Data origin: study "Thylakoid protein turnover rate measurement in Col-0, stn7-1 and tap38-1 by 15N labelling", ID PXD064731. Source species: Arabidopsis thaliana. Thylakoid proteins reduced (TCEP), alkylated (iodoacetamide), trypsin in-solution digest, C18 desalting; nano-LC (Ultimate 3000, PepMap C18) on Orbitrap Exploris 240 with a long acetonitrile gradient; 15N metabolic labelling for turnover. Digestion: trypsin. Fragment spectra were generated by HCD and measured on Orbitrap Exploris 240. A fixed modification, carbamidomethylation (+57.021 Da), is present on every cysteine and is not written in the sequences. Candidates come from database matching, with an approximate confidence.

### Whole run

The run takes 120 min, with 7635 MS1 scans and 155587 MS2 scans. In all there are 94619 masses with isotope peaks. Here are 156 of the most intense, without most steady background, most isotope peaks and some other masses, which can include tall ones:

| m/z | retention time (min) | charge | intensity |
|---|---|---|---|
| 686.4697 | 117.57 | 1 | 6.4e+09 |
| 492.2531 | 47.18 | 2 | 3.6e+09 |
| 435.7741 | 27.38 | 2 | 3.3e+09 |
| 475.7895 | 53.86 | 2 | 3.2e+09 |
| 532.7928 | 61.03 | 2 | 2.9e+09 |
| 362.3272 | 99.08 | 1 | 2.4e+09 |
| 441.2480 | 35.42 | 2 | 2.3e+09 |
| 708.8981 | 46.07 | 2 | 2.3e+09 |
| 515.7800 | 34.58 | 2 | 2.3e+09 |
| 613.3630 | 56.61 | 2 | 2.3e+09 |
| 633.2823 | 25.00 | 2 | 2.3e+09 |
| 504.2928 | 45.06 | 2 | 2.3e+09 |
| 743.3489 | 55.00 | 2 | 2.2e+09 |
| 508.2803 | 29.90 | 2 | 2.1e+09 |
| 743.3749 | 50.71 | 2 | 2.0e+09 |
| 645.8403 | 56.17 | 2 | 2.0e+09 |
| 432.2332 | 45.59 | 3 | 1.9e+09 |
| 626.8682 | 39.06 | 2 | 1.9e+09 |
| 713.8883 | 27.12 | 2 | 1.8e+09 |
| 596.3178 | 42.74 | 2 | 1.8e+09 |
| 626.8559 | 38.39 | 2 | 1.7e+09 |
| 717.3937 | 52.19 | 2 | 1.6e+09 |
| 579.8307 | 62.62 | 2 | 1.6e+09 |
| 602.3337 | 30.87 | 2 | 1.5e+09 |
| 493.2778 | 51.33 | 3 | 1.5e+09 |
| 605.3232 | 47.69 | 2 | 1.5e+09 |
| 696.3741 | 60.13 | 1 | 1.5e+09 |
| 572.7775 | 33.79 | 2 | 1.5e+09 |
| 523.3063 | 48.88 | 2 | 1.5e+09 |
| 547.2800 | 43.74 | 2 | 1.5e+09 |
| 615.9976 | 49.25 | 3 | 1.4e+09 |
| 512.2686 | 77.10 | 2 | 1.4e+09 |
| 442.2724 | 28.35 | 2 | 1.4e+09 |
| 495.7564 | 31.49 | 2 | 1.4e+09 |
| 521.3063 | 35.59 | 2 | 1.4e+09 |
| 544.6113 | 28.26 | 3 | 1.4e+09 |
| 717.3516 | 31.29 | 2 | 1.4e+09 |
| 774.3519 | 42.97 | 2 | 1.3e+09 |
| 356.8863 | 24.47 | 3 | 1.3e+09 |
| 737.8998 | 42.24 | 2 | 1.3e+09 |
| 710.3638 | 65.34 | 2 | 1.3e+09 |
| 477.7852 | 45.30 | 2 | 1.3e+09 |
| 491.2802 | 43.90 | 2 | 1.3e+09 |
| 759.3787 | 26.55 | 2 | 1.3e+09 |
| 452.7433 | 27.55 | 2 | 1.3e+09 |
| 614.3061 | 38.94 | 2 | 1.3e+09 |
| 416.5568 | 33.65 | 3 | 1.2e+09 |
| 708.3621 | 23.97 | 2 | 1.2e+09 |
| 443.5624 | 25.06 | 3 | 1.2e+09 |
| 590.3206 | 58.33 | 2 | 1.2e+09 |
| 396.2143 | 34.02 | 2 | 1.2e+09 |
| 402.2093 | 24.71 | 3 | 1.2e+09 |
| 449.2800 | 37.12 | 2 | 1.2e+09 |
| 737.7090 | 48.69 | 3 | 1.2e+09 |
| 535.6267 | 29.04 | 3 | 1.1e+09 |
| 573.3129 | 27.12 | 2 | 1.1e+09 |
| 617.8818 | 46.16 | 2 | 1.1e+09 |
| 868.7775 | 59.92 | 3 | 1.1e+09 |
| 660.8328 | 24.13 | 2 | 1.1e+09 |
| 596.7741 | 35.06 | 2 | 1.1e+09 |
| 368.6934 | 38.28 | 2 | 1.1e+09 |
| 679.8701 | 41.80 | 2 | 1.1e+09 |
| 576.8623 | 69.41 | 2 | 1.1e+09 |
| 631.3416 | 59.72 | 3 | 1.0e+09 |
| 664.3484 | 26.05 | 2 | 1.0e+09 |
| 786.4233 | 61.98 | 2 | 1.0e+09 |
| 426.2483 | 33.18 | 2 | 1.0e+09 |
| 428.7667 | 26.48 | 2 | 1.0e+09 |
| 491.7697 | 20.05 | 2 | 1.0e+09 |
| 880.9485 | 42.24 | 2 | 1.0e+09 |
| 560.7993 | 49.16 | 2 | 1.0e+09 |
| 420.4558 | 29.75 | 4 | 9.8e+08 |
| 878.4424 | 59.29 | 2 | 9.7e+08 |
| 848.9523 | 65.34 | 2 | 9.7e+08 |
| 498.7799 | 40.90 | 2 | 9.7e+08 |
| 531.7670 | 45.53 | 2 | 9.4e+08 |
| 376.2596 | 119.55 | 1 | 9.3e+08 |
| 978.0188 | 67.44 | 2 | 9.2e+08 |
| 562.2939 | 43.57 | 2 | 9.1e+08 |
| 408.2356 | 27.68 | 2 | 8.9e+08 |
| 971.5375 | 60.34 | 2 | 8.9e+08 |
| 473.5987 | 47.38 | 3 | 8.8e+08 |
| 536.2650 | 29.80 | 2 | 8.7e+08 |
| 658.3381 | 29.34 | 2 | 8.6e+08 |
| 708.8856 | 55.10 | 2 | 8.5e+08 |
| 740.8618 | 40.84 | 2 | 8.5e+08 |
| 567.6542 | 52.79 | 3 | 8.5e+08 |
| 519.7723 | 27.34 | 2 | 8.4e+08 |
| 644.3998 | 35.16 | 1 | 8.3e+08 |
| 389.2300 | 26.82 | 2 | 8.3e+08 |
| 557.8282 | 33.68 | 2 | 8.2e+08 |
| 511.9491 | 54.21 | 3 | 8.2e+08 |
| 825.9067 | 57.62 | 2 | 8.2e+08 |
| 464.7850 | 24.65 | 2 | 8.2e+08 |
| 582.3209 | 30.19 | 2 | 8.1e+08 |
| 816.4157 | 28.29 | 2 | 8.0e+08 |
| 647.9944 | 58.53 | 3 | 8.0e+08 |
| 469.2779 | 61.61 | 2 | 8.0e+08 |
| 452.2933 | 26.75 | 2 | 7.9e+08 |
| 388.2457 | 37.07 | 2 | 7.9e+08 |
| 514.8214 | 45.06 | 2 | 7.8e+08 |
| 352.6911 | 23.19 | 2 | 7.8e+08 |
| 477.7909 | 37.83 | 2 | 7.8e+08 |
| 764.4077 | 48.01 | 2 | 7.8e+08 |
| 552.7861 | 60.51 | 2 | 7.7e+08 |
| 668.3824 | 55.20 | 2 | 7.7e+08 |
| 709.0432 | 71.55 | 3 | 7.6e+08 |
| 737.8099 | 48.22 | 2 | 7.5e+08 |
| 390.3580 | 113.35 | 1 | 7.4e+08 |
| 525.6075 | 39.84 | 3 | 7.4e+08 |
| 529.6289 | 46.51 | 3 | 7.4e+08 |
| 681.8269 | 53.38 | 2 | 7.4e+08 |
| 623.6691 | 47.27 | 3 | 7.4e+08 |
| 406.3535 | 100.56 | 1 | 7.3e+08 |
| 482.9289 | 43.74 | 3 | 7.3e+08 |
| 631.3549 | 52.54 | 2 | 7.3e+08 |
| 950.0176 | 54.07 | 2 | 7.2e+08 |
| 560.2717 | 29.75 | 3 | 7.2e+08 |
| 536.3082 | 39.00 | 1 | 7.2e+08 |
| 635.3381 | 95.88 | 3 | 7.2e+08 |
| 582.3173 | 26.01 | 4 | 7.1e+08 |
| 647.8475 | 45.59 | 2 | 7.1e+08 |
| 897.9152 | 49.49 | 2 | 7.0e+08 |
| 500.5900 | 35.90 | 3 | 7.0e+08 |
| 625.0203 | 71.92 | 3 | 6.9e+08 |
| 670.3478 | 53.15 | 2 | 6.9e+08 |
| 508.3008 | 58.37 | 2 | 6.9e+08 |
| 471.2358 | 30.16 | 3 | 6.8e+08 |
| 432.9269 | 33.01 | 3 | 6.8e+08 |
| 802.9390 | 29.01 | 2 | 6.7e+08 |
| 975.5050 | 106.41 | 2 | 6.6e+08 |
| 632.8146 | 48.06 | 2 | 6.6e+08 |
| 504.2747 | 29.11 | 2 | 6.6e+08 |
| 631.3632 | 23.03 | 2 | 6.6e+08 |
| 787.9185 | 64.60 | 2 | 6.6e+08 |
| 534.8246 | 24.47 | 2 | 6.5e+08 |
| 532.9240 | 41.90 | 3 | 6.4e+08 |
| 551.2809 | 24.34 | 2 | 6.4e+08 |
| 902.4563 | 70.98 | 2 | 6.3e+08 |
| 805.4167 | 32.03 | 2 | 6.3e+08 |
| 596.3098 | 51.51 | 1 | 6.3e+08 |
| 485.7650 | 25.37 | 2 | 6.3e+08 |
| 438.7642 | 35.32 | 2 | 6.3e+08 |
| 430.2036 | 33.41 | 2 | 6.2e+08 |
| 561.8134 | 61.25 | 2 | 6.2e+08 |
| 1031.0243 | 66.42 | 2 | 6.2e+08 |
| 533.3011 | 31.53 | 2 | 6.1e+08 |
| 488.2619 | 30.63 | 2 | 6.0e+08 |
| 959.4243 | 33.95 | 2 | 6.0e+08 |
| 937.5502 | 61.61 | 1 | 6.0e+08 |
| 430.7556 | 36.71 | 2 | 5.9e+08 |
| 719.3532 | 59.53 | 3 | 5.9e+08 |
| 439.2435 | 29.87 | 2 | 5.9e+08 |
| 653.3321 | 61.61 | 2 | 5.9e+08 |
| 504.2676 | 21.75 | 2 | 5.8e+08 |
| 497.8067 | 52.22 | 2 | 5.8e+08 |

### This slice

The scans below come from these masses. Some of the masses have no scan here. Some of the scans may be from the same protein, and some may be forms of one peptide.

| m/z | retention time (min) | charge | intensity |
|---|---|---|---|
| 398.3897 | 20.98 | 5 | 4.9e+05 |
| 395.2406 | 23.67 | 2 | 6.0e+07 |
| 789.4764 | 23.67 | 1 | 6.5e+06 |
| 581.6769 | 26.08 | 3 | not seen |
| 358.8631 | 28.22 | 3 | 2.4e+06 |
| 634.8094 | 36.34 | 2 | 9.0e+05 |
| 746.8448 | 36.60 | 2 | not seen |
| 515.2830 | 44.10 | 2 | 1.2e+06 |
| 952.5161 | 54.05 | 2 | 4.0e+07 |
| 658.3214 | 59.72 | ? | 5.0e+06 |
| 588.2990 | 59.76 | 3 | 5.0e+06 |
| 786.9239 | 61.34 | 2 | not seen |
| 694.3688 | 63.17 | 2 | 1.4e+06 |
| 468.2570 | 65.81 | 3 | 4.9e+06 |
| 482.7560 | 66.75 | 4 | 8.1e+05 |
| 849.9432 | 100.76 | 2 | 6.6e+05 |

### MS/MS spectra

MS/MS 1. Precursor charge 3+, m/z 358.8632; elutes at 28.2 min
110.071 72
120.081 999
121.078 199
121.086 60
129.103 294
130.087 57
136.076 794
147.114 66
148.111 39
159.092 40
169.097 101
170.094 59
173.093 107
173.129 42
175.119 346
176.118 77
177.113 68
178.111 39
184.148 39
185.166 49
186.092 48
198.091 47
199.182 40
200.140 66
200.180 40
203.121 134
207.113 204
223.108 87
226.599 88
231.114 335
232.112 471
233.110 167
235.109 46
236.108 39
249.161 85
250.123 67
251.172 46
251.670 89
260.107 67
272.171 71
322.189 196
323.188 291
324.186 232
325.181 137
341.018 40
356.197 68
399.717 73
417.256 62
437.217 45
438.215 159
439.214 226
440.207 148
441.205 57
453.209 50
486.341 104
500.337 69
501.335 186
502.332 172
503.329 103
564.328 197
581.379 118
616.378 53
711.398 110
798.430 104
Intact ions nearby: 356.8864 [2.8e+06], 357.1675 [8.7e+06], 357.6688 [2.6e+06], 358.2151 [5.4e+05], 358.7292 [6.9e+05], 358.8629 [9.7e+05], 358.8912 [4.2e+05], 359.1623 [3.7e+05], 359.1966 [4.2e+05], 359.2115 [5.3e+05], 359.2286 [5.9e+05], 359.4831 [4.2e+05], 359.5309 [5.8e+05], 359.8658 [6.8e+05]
Leading candidate: LYSFFNKR
Assignment confidence: 99%
From: NADH-ubiquinone oxidoreductase chain 5 (ND5, P29388)
Peak labels:
110.071 72 ?
120.081 999 imm F
121.078 199 ?
121.086 60 ?
129.103 294 ?
130.087 57 ?
136.076 794 imm Y
147.114 66 ?
148.111 39 ?
159.092 40 ?
169.097 101 ?
170.094 59 ?
173.093 107 ?
173.129 42 ?
175.119 346 y1
176.118 77 ?
177.113 68 ?
178.111 39 ?
184.148 39 ?
185.166 49 ?
186.092 48 ?
198.091 47 ?
199.182 40 ?
200.140 66 ?
200.180 40 ?
203.121 134 ?
207.113 204 ?
223.108 87 ?
226.599 88 ?
231.114 335 ?
232.112 471 ?
233.110 167 ?
235.109 46 ?
236.108 39 ?
249.161 85 a2
250.123 67 ?
251.172 46 ?
251.670 89 ?
260.107 67 ?
272.171 71 ?
322.189 196 ?
323.188 291 ?
324.186 232 ?
325.181 137 ?
341.018 40 ?
356.197 68 y5^2+
399.717 73 y6^2+
417.256 62 y3
437.217 45 ?
438.215 159 ?
439.214 226 ?
440.207 148 ?
441.205 57 ?
453.209 50 ?
486.341 104 ?
500.337 69 ?
501.335 186 ?
502.332 172 ?
503.329 103 ?
564.328 197 y4
581.379 118 ?
616.378 53 ?
711.398 110 y5
798.430 104 y6

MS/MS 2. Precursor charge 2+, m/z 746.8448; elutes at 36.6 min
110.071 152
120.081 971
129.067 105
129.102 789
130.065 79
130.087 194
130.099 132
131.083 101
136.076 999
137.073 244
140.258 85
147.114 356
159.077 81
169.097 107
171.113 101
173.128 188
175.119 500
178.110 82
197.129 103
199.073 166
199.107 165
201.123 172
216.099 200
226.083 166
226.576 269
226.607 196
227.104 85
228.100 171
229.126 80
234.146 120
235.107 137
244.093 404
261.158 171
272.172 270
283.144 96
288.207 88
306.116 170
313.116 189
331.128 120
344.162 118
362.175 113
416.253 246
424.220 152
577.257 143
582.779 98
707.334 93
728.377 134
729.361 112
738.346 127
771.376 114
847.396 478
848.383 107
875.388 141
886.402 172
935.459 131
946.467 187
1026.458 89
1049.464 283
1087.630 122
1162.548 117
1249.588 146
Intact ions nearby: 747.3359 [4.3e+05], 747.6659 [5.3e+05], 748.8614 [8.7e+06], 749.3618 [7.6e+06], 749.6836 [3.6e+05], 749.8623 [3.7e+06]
Leading candidate: NESLYDCYTLSK
Assignment confidence: 90%
From: Uncharacterized protein At2g44760 (O80515)
Peak labels:
110.071 152 ?
120.081 971 ?
129.067 105 ?
129.102 789 y1-H2O
130.065 79 ?
130.087 194 y1-NH3
130.099 132 ?
131.083 101 ?
136.076 999 imm Y
137.073 244 ?
140.258 85 ?
147.114 356 y1
159.077 81 ?
169.097 107 ?
171.113 101 ?
173.128 188 ?
175.119 500 ?
178.110 82 ?
197.129 103 ?
199.073 166 ?
199.107 165 ?
201.123 172 ?
216.099 200 a2
226.083 166 b2-H2O
226.576 269 ?
226.607 196 ?
227.104 85 ?
228.100 171 ?
229.126 80 ?
234.146 120 y2
235.107 137 ?
244.093 404 b2
261.158 171 ?
272.172 270 ?
283.144 96 ?
288.207 88 ?
306.116 170 ?
313.116 189 b3-H2O
331.128 120 b3
344.162 118 ?
362.175 113 ?
416.253 246 ?
424.220 152 ?
577.257 143 ?
582.779 98 ?
707.334 93 ?
728.377 134 ?
729.361 112 ?
738.346 127 ?
771.376 114 y6
847.396 478 ?
848.383 107 ?
875.388 141 ?
886.402 172 y7
935.459 131 ?
946.467 187 ?
1026.458 89 ?
1049.464 283 y8
1087.630 122 ?
1162.548 117 y9
1249.588 146 y10

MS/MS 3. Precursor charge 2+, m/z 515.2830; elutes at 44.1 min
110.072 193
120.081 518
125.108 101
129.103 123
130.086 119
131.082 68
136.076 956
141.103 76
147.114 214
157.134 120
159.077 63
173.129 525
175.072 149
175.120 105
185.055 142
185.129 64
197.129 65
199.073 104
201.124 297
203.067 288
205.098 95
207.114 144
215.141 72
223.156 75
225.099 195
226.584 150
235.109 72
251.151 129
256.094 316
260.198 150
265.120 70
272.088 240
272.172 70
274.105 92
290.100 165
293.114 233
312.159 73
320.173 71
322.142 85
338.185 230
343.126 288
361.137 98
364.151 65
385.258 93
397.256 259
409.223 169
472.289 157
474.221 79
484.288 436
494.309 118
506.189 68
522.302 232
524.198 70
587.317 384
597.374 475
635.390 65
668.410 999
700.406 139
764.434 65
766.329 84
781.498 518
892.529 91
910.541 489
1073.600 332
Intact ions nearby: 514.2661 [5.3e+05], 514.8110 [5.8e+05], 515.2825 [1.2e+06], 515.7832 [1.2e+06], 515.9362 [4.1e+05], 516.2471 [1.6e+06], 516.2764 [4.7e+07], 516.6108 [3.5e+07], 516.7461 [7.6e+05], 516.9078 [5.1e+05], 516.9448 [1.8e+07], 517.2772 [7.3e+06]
Leading candidate: ESLIDSLPR
Assignment confidence: 90%
From: Ubiquitin carboxyl-terminal hydrolase 6 (UBP6, Q949Y0) (or a close relative)
Peak labels:
110.072 193 ?
120.081 518 ?
125.108 101 ?
129.103 123 ?
130.086 119 ?
131.082 68 ?
136.076 956 ?
141.103 76 ?
147.114 214 ?
157.134 120 ?
159.077 63 ?
173.129 525 ?
175.072 149 ?
175.120 105 y1
185.055 142 ?
185.129 64 ?
197.129 65 ?
199.073 104 b2-H2O
201.124 297 ?
203.067 288 ?
205.098 95 ?
207.114 144 ?
215.141 72 ?
223.156 75 ?
225.099 195 ?
226.584 150 ?
235.109 72 ?
251.151 129 ?
256.094 316 ?
260.198 150 ?
265.120 70 ?
272.088 240 ?
272.172 70 y2
274.105 92 ?
290.100 165 ?
293.114 233 ?
312.159 73 b3-H2O
320.173 71 ?
322.142 85 ?
338.185 230 ?
343.126 288 ?
361.137 98 ?
364.151 65 ?
385.258 93 y3
397.256 259 ?
409.223 169 ?
472.289 157 y4
474.221 79 ?
484.288 436 ?
494.309 118 ?
506.189 68 ?
522.302 232 ?
524.198 70 ?
587.317 384 y5
597.374 475 ?
635.390 65 ?
668.410 999 ?
700.406 139 y6
764.434 65 ?
766.329 84 ?
781.498 518 ?
892.529 91 ?
910.541 489 ?
1073.600 332 ?
Further peaks fit a co-eluting peptide: LSDSAYEIALSHIK, charge 3, m/z 516.28; its peaks: y1 147.114, b2 201.124, y2 260.198, y3 397.256, b5 474.221, y4 484.288, y5 597.374, y6 668.410, b7 766.329, y7 781.498, y8 910.541, y9 1073.600

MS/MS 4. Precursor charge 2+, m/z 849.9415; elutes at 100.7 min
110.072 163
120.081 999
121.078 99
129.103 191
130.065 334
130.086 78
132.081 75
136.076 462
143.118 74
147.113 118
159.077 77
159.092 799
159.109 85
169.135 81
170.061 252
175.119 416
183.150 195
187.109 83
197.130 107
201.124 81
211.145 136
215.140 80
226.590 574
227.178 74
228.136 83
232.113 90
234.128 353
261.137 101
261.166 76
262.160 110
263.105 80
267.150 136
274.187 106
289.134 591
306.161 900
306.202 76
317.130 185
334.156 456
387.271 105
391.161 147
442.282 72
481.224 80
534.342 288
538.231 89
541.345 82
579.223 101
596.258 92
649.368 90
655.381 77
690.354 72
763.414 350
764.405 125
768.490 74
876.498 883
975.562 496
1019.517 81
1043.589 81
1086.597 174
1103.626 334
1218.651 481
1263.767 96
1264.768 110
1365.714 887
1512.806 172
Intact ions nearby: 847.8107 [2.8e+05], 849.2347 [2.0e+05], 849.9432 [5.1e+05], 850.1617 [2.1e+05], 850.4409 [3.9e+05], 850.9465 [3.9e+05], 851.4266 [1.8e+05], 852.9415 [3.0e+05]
Leading candidate: WFFDQVLNDFLVR
Assignment confidence: 99%
From: NADH-ubiquinone oxidoreductase chain 5 (ND5, P29388)
Peak labels:
110.072 163 ?
120.081 999 imm F
121.078 99 ?
129.103 191 ?
130.065 334 ?
130.086 78 ?
132.081 75 ?
136.076 462 ?
143.118 74 ?
147.113 118 ?
159.077 77 ?
159.092 799 imm W
159.109 85 ?
169.135 81 ?
170.061 252 ?
175.119 416 y1
183.150 195 ?
187.109 83 ?
197.130 107 ?
201.124 81 ?
211.145 136 ?
215.140 80 ?
226.590 574 ?
227.178 74 ?
228.136 83 internal QV
232.113 90 ?
234.128 353 ?
261.137 101 ?
261.166 76 ?
262.160 110 ?
263.105 80 internal FD
267.150 136 ?
274.187 106 y2
289.134 591 ?
306.161 900 a2
306.202 76 ?
317.130 185 ?
334.156 456 b2
387.271 105 y3
391.161 147 internal FDQ
442.282 72 ?
481.224 80 b3
534.342 288 y4
538.231 89 internal FFDQ
541.345 82 ?
579.223 101 ?
596.258 92 b4
649.368 90 y5
655.381 77 ?
690.354 72 ?
763.414 350 y6
764.405 125 ?
768.490 74 ?
876.498 883 y7
975.562 496 y8
1019.517 81 ?
1043.589 81 ?
1086.597 174 y9-NH3
1103.626 334 y9
1218.651 481 y10
1263.767 96 ?
1264.768 110 ?
1365.714 887 y11
1512.806 172 y12

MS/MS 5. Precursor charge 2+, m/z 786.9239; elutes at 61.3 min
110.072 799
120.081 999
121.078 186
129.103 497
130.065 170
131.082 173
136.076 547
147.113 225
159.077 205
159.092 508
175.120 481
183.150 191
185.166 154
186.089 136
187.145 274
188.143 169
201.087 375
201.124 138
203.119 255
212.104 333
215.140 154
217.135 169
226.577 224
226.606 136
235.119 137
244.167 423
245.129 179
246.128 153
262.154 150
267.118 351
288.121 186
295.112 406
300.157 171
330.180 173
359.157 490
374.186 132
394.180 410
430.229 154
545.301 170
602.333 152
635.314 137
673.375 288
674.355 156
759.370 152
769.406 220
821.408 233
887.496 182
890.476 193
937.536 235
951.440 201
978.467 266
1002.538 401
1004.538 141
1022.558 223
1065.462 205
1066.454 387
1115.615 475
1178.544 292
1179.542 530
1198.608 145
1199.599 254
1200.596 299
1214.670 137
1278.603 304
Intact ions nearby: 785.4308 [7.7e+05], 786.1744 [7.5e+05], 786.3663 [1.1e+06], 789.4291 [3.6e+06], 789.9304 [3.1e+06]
Leading candidate: ASAEVIDTLAMNLPK
Assignment confidence: 99%
From: ARM repeat superfamily protein (IMB4, Q8W498)
Peak labels:
110.072 799 ?
120.081 999 ?
121.078 186 ?
129.103 497 y1-H2O
130.065 170 ?
131.082 173 a2
136.076 547 ?
147.113 225 y1
159.077 205 b2
159.092 508 ?
175.120 481 ?
183.150 191 ?
185.166 154 ?
186.089 136 ?
187.145 274 ?
188.143 169 ?
201.087 375 ?
201.124 138 ?
203.119 255 ?
212.104 333 b3-H2O
215.140 154 ?
217.135 169 ?
226.577 224 ?
226.606 136 ?
235.119 137 ?
244.167 423 y2
245.129 179 ?
246.128 153 ?
262.154 150 ?
267.118 351 ?
288.121 186 internal SAE
295.112 406 ?
300.157 171 internal AEV
330.180 173 ?
359.157 490 b4
374.186 132 ?
394.180 410 ?
430.229 154 ?
545.301 170 ?
602.333 152 y5
635.314 137 ?
673.375 288 y6
674.355 156 ?
759.370 152 ?
769.406 220 ?
821.408 233 ?
887.496 182 y8
890.476 193 ?
937.536 235 ?
951.440 201 ?
978.467 266 ?
1002.538 401 y9
1004.538 141 ?
1022.558 223 ?
1065.462 205 ?
1066.454 387 ?
1115.615 475 y10
1178.544 292 ?
1179.542 530 ?
1198.608 145 ?
1199.599 254 ?
1200.596 299 ?
1214.670 137 y11
1278.603 304 ?

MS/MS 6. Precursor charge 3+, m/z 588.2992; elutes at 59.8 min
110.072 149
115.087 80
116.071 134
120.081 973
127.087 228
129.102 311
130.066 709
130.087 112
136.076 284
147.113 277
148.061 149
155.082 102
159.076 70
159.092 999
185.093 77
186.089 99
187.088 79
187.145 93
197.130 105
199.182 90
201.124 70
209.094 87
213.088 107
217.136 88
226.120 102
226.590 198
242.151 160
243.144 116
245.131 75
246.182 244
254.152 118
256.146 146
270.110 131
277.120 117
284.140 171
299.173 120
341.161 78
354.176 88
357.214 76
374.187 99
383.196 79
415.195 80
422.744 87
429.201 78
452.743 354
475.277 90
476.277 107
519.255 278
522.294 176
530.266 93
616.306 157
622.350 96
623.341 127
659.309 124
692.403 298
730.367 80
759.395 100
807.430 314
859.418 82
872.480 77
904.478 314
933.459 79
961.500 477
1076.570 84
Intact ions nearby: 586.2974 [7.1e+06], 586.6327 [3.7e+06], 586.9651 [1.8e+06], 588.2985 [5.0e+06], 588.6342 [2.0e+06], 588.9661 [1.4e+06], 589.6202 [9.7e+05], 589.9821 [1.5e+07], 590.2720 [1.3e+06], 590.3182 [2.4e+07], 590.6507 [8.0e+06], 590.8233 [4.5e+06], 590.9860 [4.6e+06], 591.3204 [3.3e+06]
Leading candidate: NKEFPWGPDGLFEVK
Assignment confidence: 99%
From: Cytochrome c oxidase subunit 6a, mitochondrial (COX6A, Q9T070)
Peak labels:
110.072 149 ?
115.087 80 ?
116.071 134 ?
120.081 973 imm F
127.087 228 internal GP-CO
129.102 311 y1-H2O
130.066 709 ?
130.087 112 y1-NH3
136.076 284 ?
147.113 277 y1
148.061 149 ?
155.082 102 internal GP
159.076 70 ?
159.092 999 imm W
185.093 77 internal PD-CO
186.089 99 ?
187.088 79 ?
187.145 93 ?
197.130 105 ?
199.182 90 ?
201.124 70 ?
209.094 87 ?
213.088 107 internal PD
217.136 88 ?
226.120 102 b2-NH3
226.590 198 ?
242.151 160 ?
243.144 116 b2
245.131 75 ?
246.182 244 y2
254.152 118 ?
256.146 146 internal PW-CO
270.110 131 internal GPD
277.120 117 internal EF
284.140 171 internal PW
299.173 120 ?
341.161 78 internal PWG
354.176 88 b3-H2O
357.214 76 y3-H2O
374.187 99 ?
383.196 79 internal PDGL
415.195 80 ?
422.744 87 ?
429.201 78 ?
452.743 354 y8^2+
475.277 90 ?
476.277 107 ?
519.255 278 b4
522.294 176 y4
530.266 93 ?
616.306 157 b5
622.350 96 ?
623.341 127 ?
659.309 124 internal PDGLFE
692.403 298 y6
730.367 80 ?
759.395 100 ?
807.430 314 y7
859.418 82 b7
872.480 77 ?
904.478 314 y8
933.459 79 ?
961.500 477 y9
1076.570 84 ?

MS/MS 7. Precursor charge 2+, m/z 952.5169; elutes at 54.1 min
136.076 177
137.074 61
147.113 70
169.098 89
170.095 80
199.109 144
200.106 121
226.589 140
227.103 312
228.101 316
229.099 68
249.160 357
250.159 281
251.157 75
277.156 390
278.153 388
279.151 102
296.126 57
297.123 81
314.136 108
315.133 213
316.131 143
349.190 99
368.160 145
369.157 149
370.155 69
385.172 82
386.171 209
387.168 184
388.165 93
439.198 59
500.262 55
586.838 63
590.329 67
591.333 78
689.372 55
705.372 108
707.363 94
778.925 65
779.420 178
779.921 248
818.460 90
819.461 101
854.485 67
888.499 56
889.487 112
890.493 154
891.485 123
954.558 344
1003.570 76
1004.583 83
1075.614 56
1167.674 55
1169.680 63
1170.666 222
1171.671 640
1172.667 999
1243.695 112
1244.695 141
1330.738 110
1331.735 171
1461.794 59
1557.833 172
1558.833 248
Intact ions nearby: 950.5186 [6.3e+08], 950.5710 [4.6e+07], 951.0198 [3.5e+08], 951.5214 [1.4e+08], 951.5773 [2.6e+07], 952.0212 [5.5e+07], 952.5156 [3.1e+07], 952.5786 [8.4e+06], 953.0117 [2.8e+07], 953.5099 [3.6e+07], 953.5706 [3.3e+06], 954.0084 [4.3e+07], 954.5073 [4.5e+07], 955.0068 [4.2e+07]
Leading candidate: FPSLQIELVAAANSSLDK selected as M+1
Assignment confidence: 30%
Lower-ranked matches: something else 70%
From: Phragmoplastin DRP1D (DRP1D, Q8S3C9), if the peptide is right
Peak labels:
136.076 177 ?
137.074 61 ?
147.113 70 y1
169.098 89 ?
170.095 80 ?
199.109 144 ?
200.106 121 ?
226.589 140 ?
227.103 312 ?
228.101 316 ?
229.099 68 ?
249.160 357 ?
250.159 281 ?
251.157 75 ?
277.156 390 ?
278.153 388 ?
279.151 102 ?
296.126 57 ?
297.123 81 ?
314.136 108 ?
315.133 213 ?
316.131 143 ?
349.190 99 ?
368.160 145 ?
369.157 149 ?
370.155 69 ?
385.172 82 ?
386.171 209 ?
387.168 184 ?
388.165 93 ?
439.198 59 ?
500.262 55 ?
586.838 63 ?
590.329 67 ?
591.333 78 ?
689.372 55 ?
705.372 108 ?
707.363 94 ?
778.925 65 ?
779.420 178 ?
779.921 248 ?
818.460 90 ?
819.461 101 ?
854.485 67 ?
888.499 56 ?
889.487 112 ?
890.493 154 ?
891.485 123 ?
954.558 344 ?
1003.570 76 ?
1004.583 83 ?
1075.614 56 ?
1167.674 55 ?
1169.680 63 b11
1170.666 222 ?
1171.671 640 ?
1172.667 999 ?
1243.695 112 ?
1244.695 141 ?
1330.738 110 y13
1331.735 171 y13 M+1
1461.794 59 ?
1557.833 172 ?
1558.833 248 ?

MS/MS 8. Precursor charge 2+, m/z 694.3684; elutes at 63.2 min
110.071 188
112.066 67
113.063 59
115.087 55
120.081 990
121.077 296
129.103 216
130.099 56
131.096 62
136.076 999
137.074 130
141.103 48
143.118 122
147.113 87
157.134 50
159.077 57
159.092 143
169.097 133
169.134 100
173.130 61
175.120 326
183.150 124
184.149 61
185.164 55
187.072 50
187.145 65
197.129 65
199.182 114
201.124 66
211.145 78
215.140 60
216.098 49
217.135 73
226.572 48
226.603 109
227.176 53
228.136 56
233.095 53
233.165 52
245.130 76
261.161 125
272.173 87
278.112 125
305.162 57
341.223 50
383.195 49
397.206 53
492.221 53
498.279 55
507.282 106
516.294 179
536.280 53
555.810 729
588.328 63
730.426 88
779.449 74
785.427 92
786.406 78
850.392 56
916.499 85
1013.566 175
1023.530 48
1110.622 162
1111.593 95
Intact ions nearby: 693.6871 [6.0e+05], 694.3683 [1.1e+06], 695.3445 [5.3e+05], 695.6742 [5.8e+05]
Leading candidate: YNPPWTLPPFR
Assignment confidence: 99%
From: SOUL heme-binding family protein (SOUL-1, F4IRX7)
Peak labels:
110.071 188 ?
112.066 67 ?
113.063 59 ?
115.087 55 ?
120.081 990 imm F
121.077 296 ?
129.103 216 ?
130.099 56 ?
131.096 62 ?
136.076 999 imm Y
137.074 130 ?
141.103 48 ?
143.118 122 ?
147.113 87 ?
157.134 50 ?
159.077 57 ?
159.092 143 imm W
169.097 133 ?
169.134 100 ?
173.130 61 ?
175.120 326 y1
183.150 124 internal LP-CO
184.149 61 ?
185.164 55 ?
187.072 50 ?
187.145 65 internal TL-CO
197.129 65 internal TL-H2O
199.182 114 ?
201.124 66 ?
211.145 78 internal LP
215.140 60 internal TL
216.098 49 ?
217.135 73 internal PF-CO
226.572 48 ?
226.603 109 ?
227.176 53 ?
228.136 56 ?
233.095 53 ?
233.165 52 ?
245.130 76 internal PF
261.161 125 ?
272.173 87 ?
278.112 125 b2
305.162 57 y2-NH3
341.223 50 ?
383.195 49 ?
397.206 53 ?
492.221 53 ?
498.279 55 y8-H2O^2+
507.282 106 y8^2+
516.294 179 y4
536.280 53 ?
555.810 729 y9^2+
588.328 63 ?
730.426 88 y6
779.449 74 ?
785.427 92 ?
786.406 78 ?
850.392 56 ?
916.499 85 y7
1013.566 175 y8
1023.530 48 ?
1110.622 162 y9
1111.593 95 ?

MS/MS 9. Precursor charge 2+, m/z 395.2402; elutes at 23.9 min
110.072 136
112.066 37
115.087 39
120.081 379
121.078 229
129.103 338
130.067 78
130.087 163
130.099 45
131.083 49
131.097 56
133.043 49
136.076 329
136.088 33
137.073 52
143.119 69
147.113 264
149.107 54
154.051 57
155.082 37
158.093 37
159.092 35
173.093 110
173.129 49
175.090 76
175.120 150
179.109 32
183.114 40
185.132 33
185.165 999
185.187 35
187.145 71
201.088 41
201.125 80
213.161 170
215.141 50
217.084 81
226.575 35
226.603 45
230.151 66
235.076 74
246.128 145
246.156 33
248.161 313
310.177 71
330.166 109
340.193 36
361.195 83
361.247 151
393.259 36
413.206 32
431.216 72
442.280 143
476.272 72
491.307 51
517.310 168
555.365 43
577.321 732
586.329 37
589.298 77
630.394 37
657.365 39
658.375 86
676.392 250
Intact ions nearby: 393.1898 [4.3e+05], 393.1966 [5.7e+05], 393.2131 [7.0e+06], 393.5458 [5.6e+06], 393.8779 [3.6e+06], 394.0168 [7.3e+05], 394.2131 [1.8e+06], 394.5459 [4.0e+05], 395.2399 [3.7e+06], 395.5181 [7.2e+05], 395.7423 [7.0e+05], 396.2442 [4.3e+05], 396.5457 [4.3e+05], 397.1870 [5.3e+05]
Leading candidate: LVTDLTK
Assignment confidence: 98%
From: Albumin (ALB, P02769, Bos taurus), a common contaminant
Peak labels:
110.072 136 ?
112.066 37 ?
115.087 39 ?
120.081 379 ?
121.078 229 ?
129.103 338 y1-H2O
130.067 78 ?
130.087 163 y1-NH3
130.099 45 ?
131.083 49 ?
131.097 56 ?
133.043 49 ?
136.076 329 ?
136.088 33 ?
137.073 52 ?
143.119 69 ?
147.113 264 y1
149.107 54 ?
154.051 57 ?
155.082 37 ?
158.093 37 ?
159.092 35 ?
173.093 110 ?
173.129 49 internal VT-CO
175.090 76 ?
175.120 150 ?
179.109 32 ?
183.114 40 internal VT-H2O
185.132 33 ?
185.165 999 a2
185.187 35 ?
187.145 71 internal LT-CO
201.088 41 ?
201.125 80 internal VT
213.161 170 b2
215.141 50 internal LT
217.084 81 internal TD
226.575 35 ?
226.603 45 ?
230.151 66 y2-H2O
235.076 74 ?
246.128 145 ?
246.156 33 ?
248.161 313 y2
310.177 71 ?
330.166 109 internal TDL
340.193 36 ?
361.195 83 ?
361.247 151 y3
393.259 36 ?
413.206 32 ?
431.216 72 internal TDLT
442.280 143 ?
476.272 72 y4
491.307 51 ?
517.310 168 ?
555.365 43 ?
577.321 732 y5
586.329 37 ?
589.298 77 ?
630.394 37 ?
657.365 39 ?
658.375 86 y6-H2O
676.392 250 y6

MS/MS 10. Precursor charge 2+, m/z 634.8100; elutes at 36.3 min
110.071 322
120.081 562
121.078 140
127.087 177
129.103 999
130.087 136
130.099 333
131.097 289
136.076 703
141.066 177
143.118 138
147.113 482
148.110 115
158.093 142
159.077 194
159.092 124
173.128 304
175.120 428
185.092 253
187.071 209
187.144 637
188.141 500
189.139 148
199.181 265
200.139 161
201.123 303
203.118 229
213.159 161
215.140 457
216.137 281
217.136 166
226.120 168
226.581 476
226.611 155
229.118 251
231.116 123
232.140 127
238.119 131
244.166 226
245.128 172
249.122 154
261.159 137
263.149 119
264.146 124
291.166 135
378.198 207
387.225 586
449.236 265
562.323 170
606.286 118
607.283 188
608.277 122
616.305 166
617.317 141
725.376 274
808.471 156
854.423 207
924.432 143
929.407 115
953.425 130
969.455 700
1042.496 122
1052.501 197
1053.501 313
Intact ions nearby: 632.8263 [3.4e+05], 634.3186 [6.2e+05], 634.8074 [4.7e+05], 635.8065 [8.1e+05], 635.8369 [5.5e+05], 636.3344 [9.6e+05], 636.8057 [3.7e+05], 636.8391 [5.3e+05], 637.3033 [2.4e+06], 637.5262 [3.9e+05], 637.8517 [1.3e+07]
Leading candidate: ADIDEYLASSGK
Assignment confidence: 99%
From: Dihydrolipoyllysine-residue acetyltransferase component 3 of pyruvate dehydrogenase complex, mitochondrial (At1g54220, Q5M729)
Peak labels:
110.071 322 ?
120.081 562 ?
121.078 140 ?
127.087 177 ?
129.103 999 y1-H2O
130.087 136 y1-NH3
130.099 333 ?
131.097 289 ?
136.076 703 imm Y
141.066 177 ?
143.118 138 ?
147.113 482 y1
148.110 115 ?
158.093 142 ?
159.077 194 a2
159.092 124 ?
173.128 304 ?
175.120 428 ?
185.092 253 ?
187.071 209 b2
187.144 637 ?
188.141 500 ?
189.139 148 ?
199.181 265 ?
200.139 161 ?
201.123 303 ?
203.118 229 ?
213.159 161 ?
215.140 457 ?
216.137 281 ?
217.136 166 ?
226.120 168 ?
226.581 476 ?
226.611 155 ?
229.118 251 ?
231.116 123 ?
232.140 127 ?
238.119 131 ?
244.166 226 ?
245.128 172 ?
249.122 154 ?
261.159 137 ?
263.149 119 ?
264.146 124 ?
291.166 135 y3
378.198 207 y4
387.225 586 ?
449.236 265 y5
562.323 170 y6
606.286 118 ?
607.283 188 ?
608.277 122 ?
616.305 166 ?
617.317 141 ?
725.376 274 y7
808.471 156 ?
854.423 207 y8
924.432 143 ?
929.407 115 ?
953.425 130 ?
969.455 700 y9
1042.496 122 ?
1052.501 197 ?
1053.501 313 ?

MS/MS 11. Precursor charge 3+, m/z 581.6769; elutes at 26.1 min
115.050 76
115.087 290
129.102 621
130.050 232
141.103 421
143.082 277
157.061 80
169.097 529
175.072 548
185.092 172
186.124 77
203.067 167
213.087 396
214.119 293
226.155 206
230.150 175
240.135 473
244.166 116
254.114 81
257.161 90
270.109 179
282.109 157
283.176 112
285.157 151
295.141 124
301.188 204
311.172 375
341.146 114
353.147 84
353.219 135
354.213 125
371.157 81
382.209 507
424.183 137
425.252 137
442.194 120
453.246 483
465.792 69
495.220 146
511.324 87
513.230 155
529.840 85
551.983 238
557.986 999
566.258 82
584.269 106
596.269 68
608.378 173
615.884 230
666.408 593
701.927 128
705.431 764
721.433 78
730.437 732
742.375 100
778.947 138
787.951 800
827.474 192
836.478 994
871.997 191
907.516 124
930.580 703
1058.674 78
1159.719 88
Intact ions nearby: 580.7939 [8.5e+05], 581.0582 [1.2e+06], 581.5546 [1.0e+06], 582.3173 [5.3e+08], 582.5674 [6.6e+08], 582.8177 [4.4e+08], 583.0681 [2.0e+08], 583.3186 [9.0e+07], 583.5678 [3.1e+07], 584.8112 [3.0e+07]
Leading candidate: no peptide assigned

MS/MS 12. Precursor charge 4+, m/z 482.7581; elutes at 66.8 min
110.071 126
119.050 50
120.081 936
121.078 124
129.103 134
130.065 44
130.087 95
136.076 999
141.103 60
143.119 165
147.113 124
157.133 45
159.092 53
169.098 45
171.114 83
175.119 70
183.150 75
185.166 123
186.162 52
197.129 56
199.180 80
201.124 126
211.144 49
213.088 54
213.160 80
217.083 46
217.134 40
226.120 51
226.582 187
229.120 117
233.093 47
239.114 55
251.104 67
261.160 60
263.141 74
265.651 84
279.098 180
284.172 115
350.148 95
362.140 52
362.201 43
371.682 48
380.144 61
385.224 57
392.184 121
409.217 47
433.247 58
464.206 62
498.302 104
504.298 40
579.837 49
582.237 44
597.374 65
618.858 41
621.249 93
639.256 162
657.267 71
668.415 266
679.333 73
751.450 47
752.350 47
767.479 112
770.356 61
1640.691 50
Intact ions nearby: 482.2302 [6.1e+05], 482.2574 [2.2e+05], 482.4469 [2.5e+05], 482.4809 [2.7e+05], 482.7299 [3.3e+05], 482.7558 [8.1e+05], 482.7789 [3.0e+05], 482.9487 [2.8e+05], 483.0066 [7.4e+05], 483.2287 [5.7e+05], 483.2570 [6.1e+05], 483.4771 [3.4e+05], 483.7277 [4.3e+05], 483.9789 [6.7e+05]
Leading candidate: ETHMTGIYDLVAVLTHK
Assignment confidence: 99%
From: Ubiquitin carboxyl-terminal hydrolase 6 (UBP6, Q949Y0)
Peak labels:
110.071 126 imm H
119.050 50 ?
120.081 936 ?
121.078 124 ?
129.103 134 y1-H2O
130.065 44 ?
130.087 95 y1-NH3
136.076 999 imm Y
141.103 60 ?
143.119 165 ?
147.113 124 y1
157.133 45 ?
159.092 53 ?
169.098 45 ?
171.114 83 ?
175.119 70 ?
183.150 75 ?
185.166 123 ?
186.162 52 ?
197.129 56 ?
199.180 80 ?
201.124 126 ?
211.144 49 ?
213.088 54 b2-H2O
213.160 80 ?
217.083 46 ?
217.134 40 ?
226.120 51 ?
226.582 187 ?
229.120 117 ?
233.093 47 ?
239.114 55 ?
251.104 67 ?
261.160 60 ?
263.141 74 ?
265.651 84 ?
279.098 180 ?
284.172 115 y2
350.148 95 b3-H2O
362.140 52 ?
362.201 43 ?
371.682 48 ?
380.144 61 ?
385.224 57 y3
392.184 121 internal IYD
409.217 47 ?
433.247 58 ?
464.206 62 ?
498.302 104 y4
504.298 40 ?
579.837 49 y10^2+
582.237 44 b5-H2O
597.374 65 y5
618.858 41 ?
621.249 93 ?
639.256 162 b6-H2O
657.267 71 b6
668.415 266 y6
679.333 73 ?
751.450 47 ?
752.350 47 b7-H2O
767.479 112 y7
770.356 61 b7
1640.691 50 ?

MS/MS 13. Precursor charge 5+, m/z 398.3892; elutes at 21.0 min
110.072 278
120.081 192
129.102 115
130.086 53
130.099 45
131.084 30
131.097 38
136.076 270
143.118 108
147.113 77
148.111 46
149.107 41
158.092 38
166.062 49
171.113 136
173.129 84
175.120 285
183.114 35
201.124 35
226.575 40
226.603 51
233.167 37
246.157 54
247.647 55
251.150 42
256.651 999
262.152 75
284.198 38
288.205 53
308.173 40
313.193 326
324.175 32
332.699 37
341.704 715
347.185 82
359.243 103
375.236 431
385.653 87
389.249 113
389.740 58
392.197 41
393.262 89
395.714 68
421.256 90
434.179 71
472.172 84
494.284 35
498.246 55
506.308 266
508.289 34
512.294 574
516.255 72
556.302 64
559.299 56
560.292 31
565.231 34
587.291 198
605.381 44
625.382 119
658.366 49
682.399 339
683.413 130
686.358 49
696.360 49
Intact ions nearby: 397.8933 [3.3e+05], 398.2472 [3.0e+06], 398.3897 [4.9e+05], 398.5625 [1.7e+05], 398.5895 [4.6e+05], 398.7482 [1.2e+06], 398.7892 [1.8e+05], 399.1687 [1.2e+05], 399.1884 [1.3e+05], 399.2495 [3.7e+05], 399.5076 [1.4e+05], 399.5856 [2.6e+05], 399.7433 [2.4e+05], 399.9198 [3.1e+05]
Leading candidate: GHHHGEDPPAYPHMHIR
Assignment confidence: 90%
From: Cytochrome c oxidase subunit 6a, mitochondrial (COX6A, Q9T070)
Peak labels:
110.072 278 imm H
120.081 192 ?
129.102 115 ?
130.086 53 ?
130.099 45 ?
131.084 30 ?
131.097 38 ?
136.076 270 imm Y
143.118 108 ?
147.113 77 ?
148.111 46 ?
149.107 41 ?
158.092 38 y1-NH3
166.062 49 ?
171.113 136 ?
173.129 84 ?
175.120 285 y1
183.114 35 ?
201.124 35 ?
226.575 40 ?
226.603 51 ?
233.167 37 ?
246.157 54 ?
247.647 55 ?
251.150 42 ?
256.651 999 ?
262.152 75 ?
284.198 38 ?
288.205 53 y2
308.173 40 ?
313.193 326 ?
324.175 32 ?
332.699 37 ?
341.704 715 ?
347.185 82 y5^2+
359.243 103 ?
375.236 431 ?
385.653 87 b7^2+
389.249 113 ?
389.740 58 ?
392.197 41 ?
393.262 89 ?
395.714 68 y6^2+
421.256 90 ?
434.179 71 b8^2+
472.172 84 ?
494.284 35 ?
498.246 55 ?
506.308 266 ?
508.289 34 ?
512.294 574 ?
516.255 72 ?
556.302 64 y4
559.299 56 ?
560.292 31 ?
565.231 34 ?
587.291 198 ?
605.381 44 ?
625.382 119 ?
658.366 49 ?
682.399 339 ?
683.413 130 ?
686.358 49 ?
696.360 49 ?

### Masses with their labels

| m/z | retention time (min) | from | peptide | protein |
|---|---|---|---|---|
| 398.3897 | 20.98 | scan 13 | GHHHGEDPPAYPHMHIR | COX6A |
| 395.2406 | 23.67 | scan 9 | LVTDLTK | ALB of Bos taurus, a contaminant |
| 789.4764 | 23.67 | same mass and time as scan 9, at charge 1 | LVTDLTK | ALB of Bos taurus, a contaminant |
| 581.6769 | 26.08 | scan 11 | unlabelled | - |
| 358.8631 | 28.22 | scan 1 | LYSFFNKR | ND5 |
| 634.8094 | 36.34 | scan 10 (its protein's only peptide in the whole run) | ADIDEYLASSGK | At1g54220 (rests on one peptide) |
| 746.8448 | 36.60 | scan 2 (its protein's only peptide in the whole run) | NESLYDCYTLSK | Uncharacterized protein At2g44760 (O80515) (rests on one peptide) |
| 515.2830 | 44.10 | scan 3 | ESLIDSLPR | UBP6 (or a close relative) |
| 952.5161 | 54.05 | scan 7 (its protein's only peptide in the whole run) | FPSLQIELVAAANSSLDK selected as M+1 (only a guess) | DRP1D, if the peptide is right (rests on one peptide) |
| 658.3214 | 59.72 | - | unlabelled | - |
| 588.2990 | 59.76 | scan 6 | NKEFPWGPDGLFEVK | COX6A |
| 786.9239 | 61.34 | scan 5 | ASAEVIDTLAMNLPK | IMB4 |
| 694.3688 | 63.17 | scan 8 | YNPPWTLPPFR | SOUL-1 |
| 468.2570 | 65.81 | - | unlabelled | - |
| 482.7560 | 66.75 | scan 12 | ETHMTGIYDLVAVLTHK | UBP6 |
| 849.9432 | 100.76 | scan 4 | WFFDQVLNDFLVR | ND5 |

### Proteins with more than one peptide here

- Scans 1 and 4: 2 peptides of NADH-ubiquinone oxidoreductase chain 5 (ND5, P29388). These scans cover residues 555-575 of its 669 residues.
- Scans 3 and 12: 2 peptides of Ubiquitin carboxyl-terminal hydrolase 6 (UBP6, Q949Y0). These scans cover residues 294-302 and 406-422 of its 482 residues. 1 of the peptides could also come from a close relative.
- Scans 6 and 13: 2 peptides of Cytochrome c oxidase subunit 6a, mitochondrial (COX6A, Q9T070). These scans cover residues 66-97 of its 102 residues.